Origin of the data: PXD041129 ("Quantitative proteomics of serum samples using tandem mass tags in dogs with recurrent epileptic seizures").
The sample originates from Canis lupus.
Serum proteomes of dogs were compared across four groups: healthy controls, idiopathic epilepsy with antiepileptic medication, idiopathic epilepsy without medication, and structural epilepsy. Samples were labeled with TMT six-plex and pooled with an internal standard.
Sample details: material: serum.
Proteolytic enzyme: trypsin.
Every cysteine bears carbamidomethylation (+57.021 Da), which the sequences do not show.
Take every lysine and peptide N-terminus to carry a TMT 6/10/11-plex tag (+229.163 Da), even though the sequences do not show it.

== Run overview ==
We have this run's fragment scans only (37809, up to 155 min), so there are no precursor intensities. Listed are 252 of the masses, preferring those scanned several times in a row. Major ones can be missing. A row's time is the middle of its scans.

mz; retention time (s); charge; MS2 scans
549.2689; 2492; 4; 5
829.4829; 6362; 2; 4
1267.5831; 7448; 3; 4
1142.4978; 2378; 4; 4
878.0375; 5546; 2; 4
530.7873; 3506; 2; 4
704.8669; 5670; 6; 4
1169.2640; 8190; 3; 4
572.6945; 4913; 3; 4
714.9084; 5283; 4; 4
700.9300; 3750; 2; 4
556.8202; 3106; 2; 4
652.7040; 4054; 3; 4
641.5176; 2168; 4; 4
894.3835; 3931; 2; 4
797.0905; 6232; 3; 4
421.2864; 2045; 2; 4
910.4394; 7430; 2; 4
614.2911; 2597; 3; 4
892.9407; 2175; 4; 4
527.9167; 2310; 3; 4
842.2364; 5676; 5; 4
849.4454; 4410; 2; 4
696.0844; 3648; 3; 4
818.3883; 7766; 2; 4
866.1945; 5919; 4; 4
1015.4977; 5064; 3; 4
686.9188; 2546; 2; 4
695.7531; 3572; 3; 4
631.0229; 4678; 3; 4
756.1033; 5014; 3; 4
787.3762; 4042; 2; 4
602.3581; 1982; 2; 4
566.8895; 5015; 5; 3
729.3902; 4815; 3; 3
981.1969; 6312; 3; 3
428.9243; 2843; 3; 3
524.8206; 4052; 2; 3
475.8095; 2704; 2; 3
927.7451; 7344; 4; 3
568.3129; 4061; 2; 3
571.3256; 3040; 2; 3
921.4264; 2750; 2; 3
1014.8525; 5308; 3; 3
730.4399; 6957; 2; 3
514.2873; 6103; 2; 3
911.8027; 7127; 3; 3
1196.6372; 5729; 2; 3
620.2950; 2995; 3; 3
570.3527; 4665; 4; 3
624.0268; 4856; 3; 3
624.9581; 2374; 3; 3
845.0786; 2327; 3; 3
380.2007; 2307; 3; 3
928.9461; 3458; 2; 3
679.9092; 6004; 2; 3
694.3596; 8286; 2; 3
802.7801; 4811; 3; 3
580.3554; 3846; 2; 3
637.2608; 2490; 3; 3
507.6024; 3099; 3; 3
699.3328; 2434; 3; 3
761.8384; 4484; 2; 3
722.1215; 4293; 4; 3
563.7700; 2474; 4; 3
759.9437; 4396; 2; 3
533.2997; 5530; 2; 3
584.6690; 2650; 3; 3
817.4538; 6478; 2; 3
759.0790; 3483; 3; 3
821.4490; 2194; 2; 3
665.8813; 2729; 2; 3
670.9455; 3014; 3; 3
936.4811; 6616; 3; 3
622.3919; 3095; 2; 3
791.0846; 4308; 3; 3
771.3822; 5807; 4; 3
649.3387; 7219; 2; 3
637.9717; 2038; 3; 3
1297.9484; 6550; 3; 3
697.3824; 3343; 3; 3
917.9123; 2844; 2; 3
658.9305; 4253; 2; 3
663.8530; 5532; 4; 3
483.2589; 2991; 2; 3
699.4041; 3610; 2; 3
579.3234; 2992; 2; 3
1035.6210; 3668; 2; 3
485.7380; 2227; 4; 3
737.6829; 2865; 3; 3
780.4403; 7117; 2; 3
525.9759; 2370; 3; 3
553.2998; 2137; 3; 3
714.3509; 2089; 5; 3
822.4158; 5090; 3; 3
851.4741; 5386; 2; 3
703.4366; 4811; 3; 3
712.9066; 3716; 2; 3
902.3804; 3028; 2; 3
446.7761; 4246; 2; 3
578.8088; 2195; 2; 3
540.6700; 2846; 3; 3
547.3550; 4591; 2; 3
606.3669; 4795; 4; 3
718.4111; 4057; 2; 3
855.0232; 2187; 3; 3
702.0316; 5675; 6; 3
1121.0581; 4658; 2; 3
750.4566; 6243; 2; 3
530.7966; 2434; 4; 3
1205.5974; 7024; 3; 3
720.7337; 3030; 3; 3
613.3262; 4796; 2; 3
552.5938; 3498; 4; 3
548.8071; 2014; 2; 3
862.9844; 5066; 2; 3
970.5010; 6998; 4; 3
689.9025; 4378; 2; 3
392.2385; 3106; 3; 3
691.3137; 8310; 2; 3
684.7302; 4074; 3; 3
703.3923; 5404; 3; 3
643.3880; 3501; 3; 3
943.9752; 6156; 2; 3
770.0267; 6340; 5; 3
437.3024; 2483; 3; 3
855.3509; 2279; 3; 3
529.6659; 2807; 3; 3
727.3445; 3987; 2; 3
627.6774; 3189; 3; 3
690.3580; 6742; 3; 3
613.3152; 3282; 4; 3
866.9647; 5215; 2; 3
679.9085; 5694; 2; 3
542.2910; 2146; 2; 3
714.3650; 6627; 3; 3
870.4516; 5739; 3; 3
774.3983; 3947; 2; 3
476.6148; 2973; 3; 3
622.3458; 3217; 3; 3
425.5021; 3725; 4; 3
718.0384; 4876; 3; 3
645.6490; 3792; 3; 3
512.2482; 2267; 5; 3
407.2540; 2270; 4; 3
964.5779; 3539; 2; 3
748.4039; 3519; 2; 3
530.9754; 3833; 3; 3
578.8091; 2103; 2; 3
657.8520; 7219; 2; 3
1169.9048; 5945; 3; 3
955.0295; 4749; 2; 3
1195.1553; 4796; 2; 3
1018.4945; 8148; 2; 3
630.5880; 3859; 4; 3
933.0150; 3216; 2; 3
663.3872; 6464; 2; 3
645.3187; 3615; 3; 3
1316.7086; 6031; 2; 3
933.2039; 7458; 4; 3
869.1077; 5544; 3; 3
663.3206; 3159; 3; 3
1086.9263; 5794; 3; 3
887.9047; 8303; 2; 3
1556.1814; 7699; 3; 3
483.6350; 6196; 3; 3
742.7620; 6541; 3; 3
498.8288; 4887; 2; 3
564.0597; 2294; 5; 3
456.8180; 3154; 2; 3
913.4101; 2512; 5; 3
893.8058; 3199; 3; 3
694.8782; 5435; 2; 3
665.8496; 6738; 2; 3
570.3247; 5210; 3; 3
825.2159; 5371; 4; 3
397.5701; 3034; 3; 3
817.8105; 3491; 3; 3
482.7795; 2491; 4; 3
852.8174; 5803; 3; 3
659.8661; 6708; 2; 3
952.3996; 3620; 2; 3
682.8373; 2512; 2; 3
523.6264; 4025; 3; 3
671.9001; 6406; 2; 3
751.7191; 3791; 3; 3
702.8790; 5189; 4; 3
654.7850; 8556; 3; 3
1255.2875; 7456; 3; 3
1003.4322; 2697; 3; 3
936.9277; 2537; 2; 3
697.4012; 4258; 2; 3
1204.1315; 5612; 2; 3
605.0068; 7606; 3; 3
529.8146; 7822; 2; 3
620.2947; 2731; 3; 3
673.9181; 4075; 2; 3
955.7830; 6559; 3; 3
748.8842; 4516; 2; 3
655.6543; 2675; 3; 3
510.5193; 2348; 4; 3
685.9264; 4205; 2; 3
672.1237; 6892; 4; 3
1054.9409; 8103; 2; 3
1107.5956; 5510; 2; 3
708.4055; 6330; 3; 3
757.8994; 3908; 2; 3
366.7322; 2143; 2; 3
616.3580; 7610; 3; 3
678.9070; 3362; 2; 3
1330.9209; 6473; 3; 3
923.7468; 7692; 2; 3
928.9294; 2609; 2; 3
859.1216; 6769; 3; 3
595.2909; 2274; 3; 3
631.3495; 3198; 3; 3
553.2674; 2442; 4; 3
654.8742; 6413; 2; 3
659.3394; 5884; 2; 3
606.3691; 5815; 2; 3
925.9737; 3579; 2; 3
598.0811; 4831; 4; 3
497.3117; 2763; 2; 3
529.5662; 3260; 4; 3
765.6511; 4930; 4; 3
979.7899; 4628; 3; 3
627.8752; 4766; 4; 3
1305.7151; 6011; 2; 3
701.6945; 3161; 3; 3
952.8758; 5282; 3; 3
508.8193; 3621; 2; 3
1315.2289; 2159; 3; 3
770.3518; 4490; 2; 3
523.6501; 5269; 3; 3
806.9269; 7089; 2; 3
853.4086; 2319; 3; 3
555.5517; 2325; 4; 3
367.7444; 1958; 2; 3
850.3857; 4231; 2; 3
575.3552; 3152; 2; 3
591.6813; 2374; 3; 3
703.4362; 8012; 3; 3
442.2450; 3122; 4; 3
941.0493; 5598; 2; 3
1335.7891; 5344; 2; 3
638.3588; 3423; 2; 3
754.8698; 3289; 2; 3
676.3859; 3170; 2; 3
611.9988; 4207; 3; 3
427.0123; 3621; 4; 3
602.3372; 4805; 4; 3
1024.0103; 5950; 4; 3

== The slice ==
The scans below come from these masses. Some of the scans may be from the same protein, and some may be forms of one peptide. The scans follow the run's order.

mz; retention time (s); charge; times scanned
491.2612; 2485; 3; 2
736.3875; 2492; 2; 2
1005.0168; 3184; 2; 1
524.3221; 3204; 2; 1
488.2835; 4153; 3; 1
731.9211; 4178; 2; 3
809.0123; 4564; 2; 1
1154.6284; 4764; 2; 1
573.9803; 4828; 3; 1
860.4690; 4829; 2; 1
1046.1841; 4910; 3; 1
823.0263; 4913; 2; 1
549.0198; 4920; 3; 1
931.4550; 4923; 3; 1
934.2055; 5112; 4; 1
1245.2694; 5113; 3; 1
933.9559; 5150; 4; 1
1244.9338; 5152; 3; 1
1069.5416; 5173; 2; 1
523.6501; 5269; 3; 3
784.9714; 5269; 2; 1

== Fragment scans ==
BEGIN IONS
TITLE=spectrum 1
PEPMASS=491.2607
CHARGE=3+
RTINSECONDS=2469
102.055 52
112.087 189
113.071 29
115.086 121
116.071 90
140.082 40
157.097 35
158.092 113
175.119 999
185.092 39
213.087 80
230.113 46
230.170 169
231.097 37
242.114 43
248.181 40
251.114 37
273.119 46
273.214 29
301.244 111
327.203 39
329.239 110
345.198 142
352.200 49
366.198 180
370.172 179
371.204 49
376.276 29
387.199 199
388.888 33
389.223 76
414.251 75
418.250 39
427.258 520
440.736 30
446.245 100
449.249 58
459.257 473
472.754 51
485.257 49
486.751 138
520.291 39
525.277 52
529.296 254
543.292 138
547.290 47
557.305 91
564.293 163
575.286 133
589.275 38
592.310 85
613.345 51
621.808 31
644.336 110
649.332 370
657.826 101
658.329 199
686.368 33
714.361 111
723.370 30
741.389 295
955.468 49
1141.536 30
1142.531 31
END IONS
Peak annotations:
175.119 y1 +R
387.199 y3 +PD
557.305 y5 +GI
644.336 y6 +S
741.389 y7 +P
449.249 y8++ +R
564.293 y10++ +TE
345.198 b1 +D
446.245 b2 +T
575.286 b3 +E
366.198 b4++ +R
486.751 b7++ +PSG
543.292 b8++ +I
649.332 b10++ +PD
158.092 y1-NH3
273.119 y2-NH3
370.172 y3-NH3
440.736 y8-NH3++
714.361 b4-NH3
955.468 b7-NH3
418.250 a2
547.290 a3
485.257 precursor-H2O+++
157.097 int PS-CO
185.092 int PS
213.087 int PD
231.097 int TE
242.114 int PSG
102.055 imm(E)
112.087 imm(R-NH3)
230.170 whole tag
Candidate: DTERPSGIPDR (high)
From: Ig-like domain-containing protein (A0A8P0TMN6)

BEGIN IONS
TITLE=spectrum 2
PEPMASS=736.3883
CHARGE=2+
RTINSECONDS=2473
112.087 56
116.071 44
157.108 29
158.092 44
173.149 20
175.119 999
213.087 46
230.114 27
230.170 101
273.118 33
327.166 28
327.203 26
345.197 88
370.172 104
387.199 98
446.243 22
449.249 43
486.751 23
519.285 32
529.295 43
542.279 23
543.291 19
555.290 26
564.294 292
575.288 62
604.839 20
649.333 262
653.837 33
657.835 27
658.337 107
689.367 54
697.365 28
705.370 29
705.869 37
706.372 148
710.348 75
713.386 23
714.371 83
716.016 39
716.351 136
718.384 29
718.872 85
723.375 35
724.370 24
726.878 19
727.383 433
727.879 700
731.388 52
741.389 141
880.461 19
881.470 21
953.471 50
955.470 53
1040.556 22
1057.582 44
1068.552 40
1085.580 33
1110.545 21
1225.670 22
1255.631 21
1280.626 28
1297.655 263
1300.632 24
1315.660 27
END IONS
The same neutral mass as scan 1, at another charge and at about the same time. The peaks in common include scan 1's b7++, b8++, b10++, y1, y3, y7, y8++ and y10++.
Peak annotations:
175.119 y1 +R
387.199 y3 +PD
741.389 y7
449.249 y8++ +R
564.294 y10++ +TE
345.197 b1 +D
446.243 b2 +T
575.288 b3 +E
731.388 b4 +R
486.751 b7++ +PSG
1085.580 b8 +I
543.291 b8++
1297.655 b10 +PD
649.333 b10++
157.108 y1-H2O
158.092 y1-NH3
273.118 y2-NH3
370.172 y3-NH3
723.375 y7-H2O
880.461 y8-NH3
1110.545 y10-NH3
555.290 y10-H2O++
955.470 b7-NH3
1068.552 b8-NH3
1280.626 b10-NH3
1057.582 a8
727.383 precursor-H2O++
727.879 precursor-NH3++
213.087 int PD
112.087 imm(R-NH3)
230.170 whole tag
881.470 y8-NH3 13C
Candidate: DTERPSGIPDR (high)
From: Ig-like domain-containing protein (A0A8P0TMN6)

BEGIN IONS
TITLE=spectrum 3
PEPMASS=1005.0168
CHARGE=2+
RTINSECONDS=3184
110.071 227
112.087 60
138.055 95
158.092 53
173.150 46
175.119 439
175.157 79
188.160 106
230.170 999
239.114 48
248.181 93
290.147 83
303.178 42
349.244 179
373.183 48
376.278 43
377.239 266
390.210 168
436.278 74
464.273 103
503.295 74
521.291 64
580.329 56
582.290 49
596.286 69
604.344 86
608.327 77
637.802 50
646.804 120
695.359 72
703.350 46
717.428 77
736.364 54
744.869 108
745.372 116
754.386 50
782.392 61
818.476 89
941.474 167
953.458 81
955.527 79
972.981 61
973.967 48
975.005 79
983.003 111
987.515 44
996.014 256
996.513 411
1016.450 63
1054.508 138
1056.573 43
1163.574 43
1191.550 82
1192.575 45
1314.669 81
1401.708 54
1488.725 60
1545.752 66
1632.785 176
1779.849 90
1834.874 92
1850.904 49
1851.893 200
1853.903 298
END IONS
Peak annotations:
175.119 y1 +R
303.178 y3 +GA
390.210 y4 +S
503.295 y5 +I
604.344 y6 +T
717.428 y7 +L
818.476 y8 +T
955.527 y9 +H
1056.573 y10 +T
1314.669 y13 +SGN
1401.708 y14 +S
1488.725 y15 +S
744.869 y15++
1545.752 y16 +G
1632.785 y17 +S
377.239 b1 +F
464.273 b2 +S
521.291 b3 +G
608.327 b4 +S
695.359 b5 +S
782.392 b6 +S
953.458 b8 +GN
1054.508 b9 +T
1191.550 b10 +H
596.286 b10++
646.804 b11++ +T
703.350 b12++ +L
158.092 y1-NH3
373.183 y4-NH3
736.364 y15-NH3++
637.802 b11-H2O++
745.372 b13-NH3++
349.244 a1
436.278 a2
580.329 a4
996.014 precursor-H2O++
996.513 precursor-NH3++
239.114 int TH
110.071 imm(H)
112.087 imm(R-NH3)
230.170 whole tag
Candidate: FSGSSSGNTHTLTISGAR (high)
From: Ig-like domain-containing protein (A0A8P0TMN6)

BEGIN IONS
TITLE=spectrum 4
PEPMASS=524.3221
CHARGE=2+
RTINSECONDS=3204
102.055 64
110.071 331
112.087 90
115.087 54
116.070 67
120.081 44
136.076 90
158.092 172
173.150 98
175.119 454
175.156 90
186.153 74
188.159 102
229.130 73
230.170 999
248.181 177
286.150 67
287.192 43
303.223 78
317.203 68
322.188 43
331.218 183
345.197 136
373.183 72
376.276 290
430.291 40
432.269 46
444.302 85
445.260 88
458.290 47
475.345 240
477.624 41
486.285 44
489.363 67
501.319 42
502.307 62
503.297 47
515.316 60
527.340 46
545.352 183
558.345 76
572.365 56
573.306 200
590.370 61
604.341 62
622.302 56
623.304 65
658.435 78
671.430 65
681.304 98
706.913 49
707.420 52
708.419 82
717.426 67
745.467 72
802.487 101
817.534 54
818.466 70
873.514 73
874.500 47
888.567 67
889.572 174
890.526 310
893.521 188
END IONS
Against scan 3, the neutral mass is about 961.39 Da lighter. Shared peaks include scan 3's y1, y5, y6 and y7.
Peak annotations:
175.119 y1 +R
503.297 y5
604.341 y6 +T
717.426 y7 +L
331.218 b1 +T
444.302 b2 +L
545.352 b3 +T
658.435 b4 +I
745.467 b5 +S
802.487 b6 +G
158.092 y1-NH3
229.130 y2-NH3
286.150 y3-NH3
373.183 y4-NH3
527.340 b3-H2O
303.223 a1
515.316 precursor-H2O++
112.087 imm(R-NH3)
230.170 whole tag
Candidate: TLTISGAR (high)
From: Ig-like domain-containing protein (A0A8P0TMN6)

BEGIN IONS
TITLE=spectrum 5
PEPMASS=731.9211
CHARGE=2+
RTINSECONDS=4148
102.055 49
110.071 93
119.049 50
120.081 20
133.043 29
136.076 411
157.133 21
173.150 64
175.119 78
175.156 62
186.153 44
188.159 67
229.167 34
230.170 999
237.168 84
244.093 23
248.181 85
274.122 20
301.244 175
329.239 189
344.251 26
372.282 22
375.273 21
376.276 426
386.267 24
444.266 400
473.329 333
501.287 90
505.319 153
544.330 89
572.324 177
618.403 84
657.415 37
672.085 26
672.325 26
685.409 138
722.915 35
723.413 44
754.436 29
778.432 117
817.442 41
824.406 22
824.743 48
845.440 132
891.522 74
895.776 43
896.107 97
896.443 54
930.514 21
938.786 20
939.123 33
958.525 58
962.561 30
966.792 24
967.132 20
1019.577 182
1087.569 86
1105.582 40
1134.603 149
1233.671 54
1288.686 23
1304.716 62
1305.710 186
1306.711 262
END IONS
Peak annotations:
376.276 y1 +K
505.319 y2 +E
618.403 y3 +I
778.432 y4 +C
891.522 y5 +L
962.561 y6 +A
1019.577 y7 +G
1134.603 y8 +D
329.239 b1 +V
444.266 b2 +D
501.287 b3 +G
572.324 b4 +A
685.409 b5 +L
845.440 b6 +C
958.525 b7 +I
1087.569 b8 +E
301.244 a1
544.330 a4
657.415 a5
817.442 a6
722.915 precursor-H2O++
723.413 precursor-NH3++
244.093 int DGA
274.122 int LC
102.055 imm(E)
133.043 imm(C(cam))
230.170 whole tag
Candidate: VDGALCIEK (high)
From: Hemopexin (HPX, A0A8C0T7L3)

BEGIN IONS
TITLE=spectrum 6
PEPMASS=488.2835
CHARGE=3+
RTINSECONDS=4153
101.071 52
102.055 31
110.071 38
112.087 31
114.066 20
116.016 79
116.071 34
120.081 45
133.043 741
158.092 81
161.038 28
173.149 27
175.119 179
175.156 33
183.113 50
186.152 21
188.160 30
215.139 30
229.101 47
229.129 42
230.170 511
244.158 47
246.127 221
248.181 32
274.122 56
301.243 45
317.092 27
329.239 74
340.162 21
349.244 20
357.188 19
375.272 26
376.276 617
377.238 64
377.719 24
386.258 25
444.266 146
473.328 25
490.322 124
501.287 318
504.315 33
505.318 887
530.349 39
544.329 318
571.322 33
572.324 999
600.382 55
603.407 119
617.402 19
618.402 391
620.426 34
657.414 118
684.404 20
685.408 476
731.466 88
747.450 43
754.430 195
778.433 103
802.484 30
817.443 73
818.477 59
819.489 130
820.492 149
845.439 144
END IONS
Same neutral mass as scan 5, at another charge and at about the same time. Recurring here: scan 5's b3, b4, b5, b6, y1, y2, y3 and y4.
Peak annotations:
376.276 y1 +K
505.318 y2 +E
618.402 y3 +I
778.433 y4 +C
329.239 b1 +V
444.266 b2 +D
501.287 b3 +G
572.324 b4 +A
685.408 b5 +L
845.439 b6 +C
244.158 y2-H2O++
301.243 a1
544.329 a4
657.414 a5
817.443 a6
246.127 int LC-CO
274.122 int LC
102.055 imm(E)
133.043 imm(C(cam))
230.170 whole tag
Candidate: VDGALCIEK (high)
From: Hemopexin (HPX, A0A8C0T7L3)

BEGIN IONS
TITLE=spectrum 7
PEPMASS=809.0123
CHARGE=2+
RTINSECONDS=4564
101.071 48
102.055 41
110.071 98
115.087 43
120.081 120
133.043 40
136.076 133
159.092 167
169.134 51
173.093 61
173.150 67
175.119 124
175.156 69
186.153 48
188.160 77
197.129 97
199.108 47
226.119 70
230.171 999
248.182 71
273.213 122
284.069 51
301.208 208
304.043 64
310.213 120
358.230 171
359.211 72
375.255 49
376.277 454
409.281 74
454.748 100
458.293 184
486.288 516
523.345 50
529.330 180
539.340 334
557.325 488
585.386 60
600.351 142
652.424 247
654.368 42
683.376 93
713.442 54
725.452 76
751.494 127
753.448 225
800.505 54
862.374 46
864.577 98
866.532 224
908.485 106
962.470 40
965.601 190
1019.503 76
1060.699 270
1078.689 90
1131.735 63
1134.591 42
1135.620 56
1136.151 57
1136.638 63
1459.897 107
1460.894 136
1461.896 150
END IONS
Peak annotations:
376.277 y1 +K
539.340 y2 +Y
652.424 y3 +I
751.494 y4 +V
864.577 y5 +L
1060.699 y7 +PV
1131.735 y8 +A
301.208 b1 +A
358.230 b2 +G
486.288 b3 +Q
557.325 b4 +A
753.448 b6 +PV
866.532 b7 +L
965.601 b8 +V
1078.689 b9 +I
273.213 a1
458.293 a3
529.330 a4
725.452 a6
800.505 precursor-NH3++
169.134 int PV-CO
197.129 int PV
310.213 int PVL
409.281 int PVLV
101.071 imm(Q)
136.076 imm(Y)
230.171 whole tag
Candidate: AGQAPVLVIYK (high)
From: a variant or close relative of Ig-like domain-containing protein (A0A8P0TMN6)
Likely co-fragmented peptide: ITCTQEGWSPEPQCFK (3+), giving y2 523.345, y3 683.376, y5 908.485, b7 1019.503, y7 1134.591

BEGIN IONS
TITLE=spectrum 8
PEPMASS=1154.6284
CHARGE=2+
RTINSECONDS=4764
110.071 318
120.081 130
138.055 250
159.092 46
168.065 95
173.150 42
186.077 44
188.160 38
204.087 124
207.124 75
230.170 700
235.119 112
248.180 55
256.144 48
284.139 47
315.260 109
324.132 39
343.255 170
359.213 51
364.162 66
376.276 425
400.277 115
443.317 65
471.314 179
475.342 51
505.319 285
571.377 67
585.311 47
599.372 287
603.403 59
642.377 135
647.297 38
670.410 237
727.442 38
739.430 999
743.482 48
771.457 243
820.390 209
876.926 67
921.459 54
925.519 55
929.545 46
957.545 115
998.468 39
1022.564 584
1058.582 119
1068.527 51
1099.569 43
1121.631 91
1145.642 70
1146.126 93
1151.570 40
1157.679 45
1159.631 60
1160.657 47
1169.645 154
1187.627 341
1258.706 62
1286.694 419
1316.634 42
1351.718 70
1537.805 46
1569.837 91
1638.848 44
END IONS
Peak annotations:
376.276 y1 +K
505.319 y2 +E
642.377 y3 +H
739.430 y4 +P
925.519 y5 +W
1022.564 y6 +P
1121.631 y7 +V
1351.718 y9 +TE
1537.805 y10 +W
1638.848 y11 +T
343.255 b1 +L
400.277 b2 +G
471.314 b3 +A
599.372 b4 +Q
670.410 b5 +A
771.457 b6 +T
957.545 b7 +W
1058.582 b8 +T
1187.627 b9 +E
1286.694 b10 +V
1569.837 b12 +PW
315.260 a1
443.317 a3
571.377 a4
929.545 a7
1159.631 a9
1258.706 a10
1146.126 precursor-NH3++
207.124 int PH-CO
235.119 int PH
256.144 int PW-CO
284.139 int PW
364.162 int PHE
647.297 int PWPHE
110.071 imm(H)
159.092 imm(W)
230.170 whole tag
Candidate: LGAQATWTEVPWPHEK (high)
From: Hemopexin (HPX, A0A8C0T7L3)

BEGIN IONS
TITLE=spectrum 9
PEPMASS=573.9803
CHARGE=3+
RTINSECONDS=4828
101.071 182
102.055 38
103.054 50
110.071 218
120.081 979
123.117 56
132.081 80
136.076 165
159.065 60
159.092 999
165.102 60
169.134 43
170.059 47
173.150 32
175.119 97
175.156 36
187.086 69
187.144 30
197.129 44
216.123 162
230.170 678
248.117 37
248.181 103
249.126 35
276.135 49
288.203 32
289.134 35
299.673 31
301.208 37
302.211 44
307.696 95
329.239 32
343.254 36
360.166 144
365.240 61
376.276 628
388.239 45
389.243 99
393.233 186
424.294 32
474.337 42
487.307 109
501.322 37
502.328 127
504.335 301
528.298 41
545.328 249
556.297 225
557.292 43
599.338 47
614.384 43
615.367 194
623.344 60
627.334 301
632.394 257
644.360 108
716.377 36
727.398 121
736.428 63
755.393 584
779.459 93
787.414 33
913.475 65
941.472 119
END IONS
Peak annotations:
376.276 y1 +K
504.335 y2 +Q
632.394 y3 +Q
779.459 y4 +F
393.233 b1 +Y
556.297 b2 +Y
627.334 b3 +A
755.393 b4 +Q
941.472 b5 +W
487.307 y2-NH3
614.384 y3-H2O
615.367 y3-NH3
365.240 a1
528.298 a2
599.338 a3
727.398 a4
913.475 a5
276.135 int FQ
101.071 imm(Q)
120.081 imm(F)
136.076 imm(Y)
159.092 imm(W)
230.170 whole tag
Candidate: YYAQWFQQK (high)
From: Ig-like domain-containing protein (A0A8P0TMN6)

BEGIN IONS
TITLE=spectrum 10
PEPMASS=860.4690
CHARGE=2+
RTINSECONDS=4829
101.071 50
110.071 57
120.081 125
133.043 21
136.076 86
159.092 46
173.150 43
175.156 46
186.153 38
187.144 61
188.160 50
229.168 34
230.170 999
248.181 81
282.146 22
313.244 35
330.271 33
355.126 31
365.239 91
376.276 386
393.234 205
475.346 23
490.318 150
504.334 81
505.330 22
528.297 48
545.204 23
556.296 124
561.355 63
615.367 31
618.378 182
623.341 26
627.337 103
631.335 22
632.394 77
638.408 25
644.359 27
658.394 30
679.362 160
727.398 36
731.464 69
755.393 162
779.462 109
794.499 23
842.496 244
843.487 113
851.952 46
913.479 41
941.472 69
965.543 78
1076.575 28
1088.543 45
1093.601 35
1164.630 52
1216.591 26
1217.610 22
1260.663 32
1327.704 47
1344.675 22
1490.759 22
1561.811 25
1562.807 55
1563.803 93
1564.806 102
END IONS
Same neutral mass as scan 9, in a different charge state and at about the same time. Shared peaks include scan 9's b2, b3, b4, b5, y1, y2, y3 and y4.
Peak annotations:
376.276 y1 +K
504.334 y2 +Q
632.394 y3 +Q
779.462 y4 +F
965.543 y5 +W
1093.601 y6 +Q
1164.630 y7 +A
1327.704 y8 +Y
393.234 b1 +Y
556.296 b2 +Y
627.337 b3 +A
755.393 b4 +Q
941.472 b5 +W
1088.543 b6 +F
1216.591 b7 +Q
615.367 y3-NH3
1076.575 y6-NH3
365.239 a1
528.297 a2
727.398 a4
913.479 a5
851.952 precursor-NH3++
101.071 imm(Q)
120.081 imm(F)
136.076 imm(Y)
159.092 imm(W)
230.170 whole tag
Candidate: YYAQWFQQK (high)
From: Ig-like domain-containing protein (A0A8P0TMN6)

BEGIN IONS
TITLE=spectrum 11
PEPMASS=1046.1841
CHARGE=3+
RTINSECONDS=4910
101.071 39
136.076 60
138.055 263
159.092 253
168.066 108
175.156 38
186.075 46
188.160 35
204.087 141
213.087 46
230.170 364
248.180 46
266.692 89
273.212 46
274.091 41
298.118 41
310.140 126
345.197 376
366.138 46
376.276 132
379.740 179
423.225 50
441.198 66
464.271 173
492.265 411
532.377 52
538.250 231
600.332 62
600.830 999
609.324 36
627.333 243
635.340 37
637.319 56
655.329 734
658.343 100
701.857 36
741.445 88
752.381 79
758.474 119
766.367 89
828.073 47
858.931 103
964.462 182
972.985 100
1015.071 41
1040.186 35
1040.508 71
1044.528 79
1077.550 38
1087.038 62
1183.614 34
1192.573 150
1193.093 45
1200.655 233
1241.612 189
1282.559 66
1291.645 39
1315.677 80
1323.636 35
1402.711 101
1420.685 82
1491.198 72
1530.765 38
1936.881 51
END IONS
Peak annotations: nothing assigned
Candidate: unassigned

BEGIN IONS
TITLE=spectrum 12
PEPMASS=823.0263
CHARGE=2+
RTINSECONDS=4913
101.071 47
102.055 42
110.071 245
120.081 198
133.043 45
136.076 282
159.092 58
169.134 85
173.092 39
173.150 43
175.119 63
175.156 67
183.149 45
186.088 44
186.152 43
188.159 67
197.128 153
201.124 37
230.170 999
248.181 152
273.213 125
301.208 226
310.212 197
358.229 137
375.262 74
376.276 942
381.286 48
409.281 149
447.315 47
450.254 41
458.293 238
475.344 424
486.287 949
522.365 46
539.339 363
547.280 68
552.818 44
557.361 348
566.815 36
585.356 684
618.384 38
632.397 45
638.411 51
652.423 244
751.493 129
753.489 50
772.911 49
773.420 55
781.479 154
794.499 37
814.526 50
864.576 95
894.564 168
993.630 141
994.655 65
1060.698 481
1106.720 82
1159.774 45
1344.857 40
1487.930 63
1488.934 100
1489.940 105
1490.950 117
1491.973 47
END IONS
Peak annotations:
376.276 y1 +K
539.339 y2 +Y
652.423 y3 +I
751.493 y4 +V
864.576 y5 +L
1060.698 y7 +PV
1159.774 y8 +V
1344.857 y10 +GQ
301.208 b1 +A
358.229 b2 +G
486.287 b3 +Q
585.356 b4 +V
781.479 b6 +PV
894.564 b7 +L
993.630 b8 +V
1106.720 b9 +I
273.213 a1
458.293 a3
557.361 a4
169.134 int VP-CO
186.088 int GQ
197.128 int VP
310.212 int PVL
409.281 int VPVL
522.365 int PVLVI
101.071 imm(Q)
136.076 imm(Y)
230.170 whole tag
Candidate: AGQVPVLVIYK (high)
From: Ig-like domain-containing protein (A0A8P0TMN6)

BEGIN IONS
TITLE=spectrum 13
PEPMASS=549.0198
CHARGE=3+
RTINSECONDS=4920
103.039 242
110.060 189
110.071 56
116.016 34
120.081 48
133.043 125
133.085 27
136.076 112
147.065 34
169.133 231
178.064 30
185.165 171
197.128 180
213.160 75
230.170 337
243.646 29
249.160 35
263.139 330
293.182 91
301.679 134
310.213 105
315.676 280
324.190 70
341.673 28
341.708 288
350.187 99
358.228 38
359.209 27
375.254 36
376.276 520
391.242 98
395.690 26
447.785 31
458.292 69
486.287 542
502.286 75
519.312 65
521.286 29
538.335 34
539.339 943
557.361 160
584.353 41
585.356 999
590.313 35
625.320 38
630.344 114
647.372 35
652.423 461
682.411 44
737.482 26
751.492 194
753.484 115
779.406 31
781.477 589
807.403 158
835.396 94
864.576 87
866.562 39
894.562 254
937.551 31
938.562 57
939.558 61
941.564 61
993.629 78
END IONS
Same neutral mass as scan 12, in a different charge state and at about the same time. The peaks in common include that scan's b6, b7, b8, y1, y2, y3, y4 and y5.
Peak annotations:
376.276 y1 +K
539.339 y2 +Y
652.423 y3 +I
751.492 y4 +V
864.576 y5 +L
358.228 b2 +AG
486.287 b3 +Q
585.356 b4 +V
682.411 b5 +P
781.477 b6 +V
894.562 b7 +L
993.629 b8 +V
458.292 a3
557.361 a4
753.484 a6
866.562 a7
169.133 int VP-CO
185.165 int VL-CO
197.128 int VP
213.160 int VL
310.213 int PVL
136.076 imm(Y)
230.170 whole tag
Candidate: AGQVPVLVIYK (high)
From: Ig-like domain-containing protein (A0A8P0TMN6)

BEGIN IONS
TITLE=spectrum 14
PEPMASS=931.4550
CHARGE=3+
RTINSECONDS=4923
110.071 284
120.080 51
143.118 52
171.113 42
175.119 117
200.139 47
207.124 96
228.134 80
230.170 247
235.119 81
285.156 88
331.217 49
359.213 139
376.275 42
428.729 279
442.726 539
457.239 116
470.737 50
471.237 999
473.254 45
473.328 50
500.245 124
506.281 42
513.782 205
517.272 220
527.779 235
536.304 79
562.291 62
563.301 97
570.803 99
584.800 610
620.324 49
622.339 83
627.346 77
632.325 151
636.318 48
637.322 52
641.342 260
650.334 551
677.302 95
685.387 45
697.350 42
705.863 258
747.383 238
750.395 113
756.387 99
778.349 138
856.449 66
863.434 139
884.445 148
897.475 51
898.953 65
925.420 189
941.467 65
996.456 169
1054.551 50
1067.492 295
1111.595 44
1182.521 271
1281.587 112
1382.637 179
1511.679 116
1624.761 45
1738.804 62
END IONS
Peak annotations:
175.119 y1 +R
517.272 y5
677.302 y6 +C
778.349 y7 +T
925.420 y8 +F
996.456 y9 +A
1067.492 y10 +A
1182.521 y11 +D
1281.587 y12 +V
1382.637 y13 +T
1511.679 y14 +E
1624.761 y15 +L
1738.804 y16 +N
359.213 b1 +E
506.281 b2 +F
563.301 b3 +G
650.334 b4 +S
747.383 b5 +P
884.445 b6 +H
442.726 b6++
941.467 b7 +G
471.237 b7++
1054.551 b8 +I
527.779 b8++
584.800 b9++ +N
641.342 b10++ +L
705.863 b11++ +E
756.387 b12++ +T
863.434 b14++ +VD
898.953 b15++ +A
500.245 y5-NH3
632.325 b4-H2O
697.350 b11-NH3++
331.217 a1
622.339 a4
856.449 a6
143.118 int GI-CO
171.113 int GI
200.139 int IN-CO
207.124 int PH-CO
228.134 int IN
235.119 int PH
285.156 int GIN
110.071 imm(H)
120.080 imm(F)
230.170 whole tag
Candidate: EFGSPHGINLETVDAAFTCPGTSR (high)
From: Hemopexin (HPX, A0A8C0T7L3)

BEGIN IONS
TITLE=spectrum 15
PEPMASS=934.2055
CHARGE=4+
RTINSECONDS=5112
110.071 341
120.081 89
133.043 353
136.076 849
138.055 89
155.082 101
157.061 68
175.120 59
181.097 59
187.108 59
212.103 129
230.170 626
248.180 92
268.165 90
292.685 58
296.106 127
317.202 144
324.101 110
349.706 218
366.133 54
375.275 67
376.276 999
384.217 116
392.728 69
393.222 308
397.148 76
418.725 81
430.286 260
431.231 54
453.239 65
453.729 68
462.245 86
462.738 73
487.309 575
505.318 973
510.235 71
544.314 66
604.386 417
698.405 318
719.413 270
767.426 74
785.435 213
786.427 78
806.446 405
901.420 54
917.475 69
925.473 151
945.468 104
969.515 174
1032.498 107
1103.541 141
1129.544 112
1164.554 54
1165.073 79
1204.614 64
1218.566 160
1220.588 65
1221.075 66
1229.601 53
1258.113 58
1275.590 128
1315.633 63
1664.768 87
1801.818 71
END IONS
Peak annotations:
376.276 y1 +K
505.318 y2 +E
604.386 y3 +V
719.413 y4 +D
806.446 y5 +S
969.515 y6 +Y
1129.544 y7 +C
1664.768 y12
1801.818 y13 +H
901.420 y13++
1229.601 y19++
1258.113 y20++ +G
1315.633 y21++ +N(+0.98)
317.202 b1 +S
430.286 b2 +L
487.309 b3 +G
698.405 b5 +PN
785.435 b6 +S
945.468 b7 +C
1032.498 b8 +S
1103.541 b9 +A
1218.566 b10 +N(+0.98)
1275.590 b11 +G
1164.554 b21++
767.426 b6-H2O
917.475 a7
155.082 int GP
212.103 int PN
268.165 int LGP
296.106 int YC-CO
324.101 int YC
397.148 int HGSD
431.231 int PGLY
544.314 int PGLYL
110.071 imm(H)
133.043 imm(C(cam))
136.076 imm(Y)
230.170 whole tag
Candidate: SLGPNSCSAN(+0.98)GPGLYLIHGSDLYCYSDVEK selected as M+1 (fairly high)
From: Hemopexin (HPX, A0A8C0T7L3)

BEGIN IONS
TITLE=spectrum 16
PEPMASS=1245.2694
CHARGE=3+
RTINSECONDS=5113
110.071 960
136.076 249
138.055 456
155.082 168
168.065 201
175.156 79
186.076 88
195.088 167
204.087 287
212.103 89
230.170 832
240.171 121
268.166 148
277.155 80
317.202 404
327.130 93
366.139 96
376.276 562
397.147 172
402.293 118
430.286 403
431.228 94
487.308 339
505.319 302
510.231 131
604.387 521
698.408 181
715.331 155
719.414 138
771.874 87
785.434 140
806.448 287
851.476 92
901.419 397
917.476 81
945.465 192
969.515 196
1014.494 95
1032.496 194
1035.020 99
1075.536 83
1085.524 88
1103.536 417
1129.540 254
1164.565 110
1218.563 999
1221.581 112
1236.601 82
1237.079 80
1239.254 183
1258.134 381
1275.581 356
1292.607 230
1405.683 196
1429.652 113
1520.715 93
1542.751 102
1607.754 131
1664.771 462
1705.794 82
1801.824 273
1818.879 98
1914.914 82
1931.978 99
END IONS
Peak annotations:
376.276 y1 +K
505.319 y2 +E
604.387 y3 +V
719.414 y4 +D
806.448 y5 +S
969.515 y6 +Y
1129.540 y7 +C
1292.607 y8 +Y
1405.683 y9 +L
1520.715 y10 +D
1607.754 y11 +S
1664.771 y12 +G
1801.824 y13 +H
901.419 y13++
1914.914 y14 +I
1014.494 y15++ +L
1258.134 y20++
317.202 b1 +S
430.286 b2 +L
487.308 b3 +G
698.408 b5 +PN
785.434 b6 +S
945.465 b7 +C
1032.496 b8 +S
1103.536 b9 +A
1218.563 b10 +N(+0.98)
1275.581 b11 +G
1429.652 b13 +PG
1542.751 b14 +L
1705.794 b15 +Y
1818.879 b16 +L
1931.978 b17 +I
1035.020 b18++ +H
1164.565 b21++ +GSD
1085.524 b9-H2O
402.293 a2
917.476 a7
1075.536 a9
1239.254 precursor-NH3+++
155.082 int GP
195.088 int HG
212.103 int PN
268.166 int LGP
277.155 int LY
327.130 int N(+0.98)GPG
397.147 int HGSD
431.228 int PGLY
110.071 imm(H)
136.076 imm(Y)
230.170 whole tag
Candidate: SLGPNSCSAN(+0.98)GPGLYLIHGSDLYCYSDVEK selected as M+1 (fairly high)
From: Hemopexin (HPX, A0A8C0T7L3)

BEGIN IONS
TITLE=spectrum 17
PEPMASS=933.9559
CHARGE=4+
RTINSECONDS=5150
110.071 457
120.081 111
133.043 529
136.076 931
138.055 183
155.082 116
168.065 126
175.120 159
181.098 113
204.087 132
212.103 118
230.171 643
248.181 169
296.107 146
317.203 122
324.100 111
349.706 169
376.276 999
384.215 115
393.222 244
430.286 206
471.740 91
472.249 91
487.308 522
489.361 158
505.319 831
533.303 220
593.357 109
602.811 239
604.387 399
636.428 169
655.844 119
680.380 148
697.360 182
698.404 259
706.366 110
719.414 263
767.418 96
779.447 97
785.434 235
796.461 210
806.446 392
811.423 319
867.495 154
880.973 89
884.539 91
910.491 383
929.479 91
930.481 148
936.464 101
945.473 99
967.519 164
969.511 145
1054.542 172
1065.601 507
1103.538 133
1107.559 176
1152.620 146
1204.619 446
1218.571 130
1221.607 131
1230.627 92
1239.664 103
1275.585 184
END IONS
Peak annotations:
376.276 y1 +K
505.319 y2 +E
604.387 y3 +V
719.414 y4 +D
806.446 y5 +S
969.511 y6 +Y
317.203 b1 +S
430.286 b2 +L
487.308 b3 +G
698.404 b5 +PN
785.434 b6 +S
945.473 b7 +C
1103.538 b9 +SA
1218.571 b10 +N(+0.98)
1275.585 b11 +G
767.418 b6-H2O
155.082 int GP
212.103 int PN
296.107 int YC-CO
324.100 int YC
110.071 imm(H)
133.043 imm(C(cam))
136.076 imm(Y)
230.171 whole tag
Candidate: SLGPNSCSAN(+0.98)GPGLYLIHGSDLYCYSDVEK (high)
From: Hemopexin (HPX, A0A8C0T7L3)

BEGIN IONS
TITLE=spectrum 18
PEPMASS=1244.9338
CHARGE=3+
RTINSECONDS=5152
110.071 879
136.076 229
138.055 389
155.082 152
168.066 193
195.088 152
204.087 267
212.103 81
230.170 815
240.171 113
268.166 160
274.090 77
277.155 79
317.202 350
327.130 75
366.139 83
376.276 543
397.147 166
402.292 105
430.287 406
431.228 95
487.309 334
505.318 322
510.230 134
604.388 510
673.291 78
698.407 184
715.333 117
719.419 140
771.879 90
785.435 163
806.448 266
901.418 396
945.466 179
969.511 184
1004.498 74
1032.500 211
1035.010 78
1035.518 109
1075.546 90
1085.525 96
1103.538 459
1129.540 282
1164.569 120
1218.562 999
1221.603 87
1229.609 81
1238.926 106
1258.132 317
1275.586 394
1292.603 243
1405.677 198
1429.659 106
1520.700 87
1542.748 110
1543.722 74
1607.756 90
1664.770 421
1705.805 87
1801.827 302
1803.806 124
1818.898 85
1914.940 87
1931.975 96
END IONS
Same neutral mass as scan 17, in a different charge state and at about the same time. Shared peaks include that scan's b10, b11, y1, y2, y3, y4, y5 and y6.
Peak annotations:
376.276 y1 +K
505.318 y2 +E
604.388 y3 +V
719.419 y4 +D
806.448 y5 +S
969.511 y6 +Y
1129.540 y7 +C
1292.603 y8 +Y
1405.677 y9 +L
1607.756 y11 +SD
1664.770 y12 +G
1801.827 y13 +H
901.418 y13++
1229.609 y19++
1258.132 y20++ +G
317.202 b1 +S
430.287 b2 +L
487.309 b3 +G
698.407 b5 +PN
785.435 b6 +S
945.466 b7 +C
1032.500 b8 +S
1103.538 b9 +A
1218.562 b10 +N(+0.98)
1275.586 b11 +G
1429.659 b13 +PG
1542.748 b14 +L
1705.805 b15 +Y
1818.898 b16 +L
1931.975 b17 +I
1164.569 b21++
1085.525 b9-H2O
402.292 a2
1004.498 a8
1075.546 a9
1238.926 precursor-H2O+++
155.082 int GP
195.088 int HG
212.103 int PN
268.166 int LGP
277.155 int LY
327.130 int N(+0.98)GPG
397.147 int HGSD
431.228 int PGLY
110.071 imm(H)
136.076 imm(Y)
230.170 whole tag
Candidate: SLGPNSCSAN(+0.98)GPGLYLIHGSDLYCYSDVEK (high)
From: Hemopexin (HPX, A0A8C0T7L3)

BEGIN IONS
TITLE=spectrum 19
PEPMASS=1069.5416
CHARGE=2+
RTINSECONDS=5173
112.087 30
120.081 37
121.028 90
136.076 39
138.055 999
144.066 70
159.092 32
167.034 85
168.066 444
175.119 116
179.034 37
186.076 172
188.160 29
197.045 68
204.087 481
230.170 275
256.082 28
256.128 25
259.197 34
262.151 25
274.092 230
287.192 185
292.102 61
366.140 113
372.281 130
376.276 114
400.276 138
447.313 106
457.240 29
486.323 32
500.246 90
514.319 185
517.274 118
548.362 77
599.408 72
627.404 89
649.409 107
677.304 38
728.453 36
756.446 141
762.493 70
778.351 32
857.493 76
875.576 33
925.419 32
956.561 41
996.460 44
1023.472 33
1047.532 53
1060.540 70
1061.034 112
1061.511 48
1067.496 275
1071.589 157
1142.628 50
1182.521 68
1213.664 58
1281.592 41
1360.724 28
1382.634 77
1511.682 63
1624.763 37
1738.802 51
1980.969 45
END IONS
Against scan 14, the neutral mass is about 654.27 Da lighter. The peaks in common include scan 14's y9, y10, y11, y12, y13, y14, y15 and y16. Moved by the same mass: that scan's b7 to 287.192 (b1 here), b8 to 400.276 (b2 here).
Peak annotations:
175.119 y1 +R
262.151 y2 +S
517.274 y5 +PGT
677.304 y6 +C
778.351 y7 +T
925.419 y8 +F
996.460 y9 +A
1067.496 y10 +A
1182.521 y11 +D
1281.592 y12 +V
1382.634 y13 +T
1511.682 y14 +E
1624.763 y15 +L
1738.802 y16 +N
287.192 b1 +G
400.276 b2 +I
514.319 b3 +N
627.404 b4 +L
756.446 b5 +E
857.493 b6 +T
956.561 b7 +V
1071.589 b8 +D
1142.628 b9 +A
1213.664 b10 +A
1360.724 b11 +F
500.246 y5-NH3
259.197 a1
372.281 a2
486.323 a3
599.408 a4
728.453 a5
1060.540 precursor-H2O++
1061.034 precursor-NH3++
256.128 int PGT
112.087 imm(R-NH3)
120.081 imm(F)
230.170 whole tag
Candidate: GINLETVDAAFTCPGTSR (high)
From: Hemopexin (HPX, A0A8C0T7L3)

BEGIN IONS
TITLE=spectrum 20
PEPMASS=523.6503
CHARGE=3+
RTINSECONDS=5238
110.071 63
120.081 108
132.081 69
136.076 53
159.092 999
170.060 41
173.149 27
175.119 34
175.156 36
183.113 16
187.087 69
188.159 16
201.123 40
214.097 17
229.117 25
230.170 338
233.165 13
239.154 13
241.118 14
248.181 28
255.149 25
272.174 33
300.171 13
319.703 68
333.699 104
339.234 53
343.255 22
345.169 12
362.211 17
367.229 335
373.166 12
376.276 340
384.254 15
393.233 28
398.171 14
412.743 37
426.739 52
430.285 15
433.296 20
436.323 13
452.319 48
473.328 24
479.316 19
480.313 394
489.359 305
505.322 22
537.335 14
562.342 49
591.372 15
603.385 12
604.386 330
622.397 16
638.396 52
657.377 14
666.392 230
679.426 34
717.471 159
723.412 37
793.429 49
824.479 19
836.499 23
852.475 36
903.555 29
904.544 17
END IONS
Peak annotations:
376.276 y1 +K
489.359 y2 +L
604.386 y3 +D
717.471 y4 +L
903.555 y5 +W
367.229 b1 +H
480.313 b2 +L
666.392 b3 +W
333.699 b3++
852.475 b4 +W
426.739 b4++
339.234 a1
452.319 a2
638.396 a3
824.479 a4
201.123 int LD-CO
229.117 int LD
272.174 int LW-CO
300.171 int LW
345.169 int WW-CO
373.166 int WW
110.071 imm(H)
159.092 imm(W)
230.170 whole tag
Candidate: HLWWLDLK (high)
From: Hemopexin (HPX, A0A8C0T7L3)

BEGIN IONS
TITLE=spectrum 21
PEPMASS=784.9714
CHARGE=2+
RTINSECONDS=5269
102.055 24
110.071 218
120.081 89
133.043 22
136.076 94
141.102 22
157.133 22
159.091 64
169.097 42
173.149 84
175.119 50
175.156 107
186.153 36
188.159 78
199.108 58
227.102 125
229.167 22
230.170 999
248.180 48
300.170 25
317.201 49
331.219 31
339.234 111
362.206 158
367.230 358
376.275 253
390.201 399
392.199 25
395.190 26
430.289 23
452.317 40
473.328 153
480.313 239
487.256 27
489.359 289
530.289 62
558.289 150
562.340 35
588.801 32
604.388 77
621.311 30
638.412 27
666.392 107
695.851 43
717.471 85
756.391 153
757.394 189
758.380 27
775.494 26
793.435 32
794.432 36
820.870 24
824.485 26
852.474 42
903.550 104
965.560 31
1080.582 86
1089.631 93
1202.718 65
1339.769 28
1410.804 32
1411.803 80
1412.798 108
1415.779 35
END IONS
The same neutral mass as scan 20, at another charge. Recurring here: scan 20's b2, b3, b4, y1, y2, y3, y4 and y5.
Peak annotations:
376.275 y1 +K
489.359 y2 +L
604.388 y3 +D
717.471 y4 +L
903.550 y5 +W
1089.631 y6 +W
1202.718 y7 +L
367.230 b1 +H
480.313 b2 +L
666.392 b3 +W
852.474 b4 +W
965.560 b5 +L
1080.582 b6 +D
339.234 a1
452.317 a2
110.071 imm(H)
159.091 imm(W)
230.170 whole tag
Candidate: HLWWLDLK (high)
From: Hemopexin (HPX, A0A8C0T7L3)

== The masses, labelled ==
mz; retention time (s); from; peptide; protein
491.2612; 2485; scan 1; DTERPSGIPDR; Ig-like domain-containing protein (A0A8P0TMN6)
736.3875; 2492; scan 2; DTERPSGIPDR; Ig-like domain-containing protein (A0A8P0TMN6)
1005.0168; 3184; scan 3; FSGSSSGNTHTLTISGAR; Ig-like domain-containing protein (A0A8P0TMN6)
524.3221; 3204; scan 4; TLTISGAR; Ig-like domain-containing protein (A0A8P0TMN6)
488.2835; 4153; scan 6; VDGALCIEK; HPX
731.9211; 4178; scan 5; VDGALCIEK; HPX
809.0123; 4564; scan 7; AGQAPVLVIYK; a variant or close relative of Ig-like domain-containing protein (A0A8P0TMN6)
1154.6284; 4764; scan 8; LGAQATWTEVPWPHEK; HPX
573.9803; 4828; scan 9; YYAQWFQQK; Ig-like domain-containing protein (A0A8P0TMN6)
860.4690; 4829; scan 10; YYAQWFQQK; Ig-like domain-containing protein (A0A8P0TMN6)
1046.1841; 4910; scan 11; unknown; -
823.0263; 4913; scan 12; AGQVPVLVIYK; Ig-like domain-containing protein (A0A8P0TMN6)
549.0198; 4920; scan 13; AGQVPVLVIYK; Ig-like domain-containing protein (A0A8P0TMN6)
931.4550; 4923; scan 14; EFGSPHGINLETVDAAFTCPGTSR; HPX
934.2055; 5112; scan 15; SLGPNSCSAN(+0.98)GPGLYLIHGSDLYCYSDVEK selected as M+1; HPX
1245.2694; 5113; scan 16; SLGPNSCSAN(+0.98)GPGLYLIHGSDLYCYSDVEK selected as M+1; HPX
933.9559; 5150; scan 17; SLGPNSCSAN(+0.98)GPGLYLIHGSDLYCYSDVEK; HPX
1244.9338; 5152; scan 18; SLGPNSCSAN(+0.98)GPGLYLIHGSDLYCYSDVEK; HPX
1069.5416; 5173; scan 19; GINLETVDAAFTCPGTSR; HPX
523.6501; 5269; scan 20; HLWWLDLK; HPX
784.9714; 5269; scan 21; HLWWLDLK; HPX

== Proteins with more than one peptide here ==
- Scans 1, 2, 3, 4, 7, 9, 10, 12 and 13: 6 peptides of Ig-like domain-containing protein (A0A8P0TMN6) or of its close relatives.
- Scans 5, 6, 8, 14, 15, 16, 17, 18, 19, 20 and 21: 6 peptides of Hemopexin (HPX, A0A8C0T7L3). These scans cover residues 344-367 and 375-437 of its 458 residues.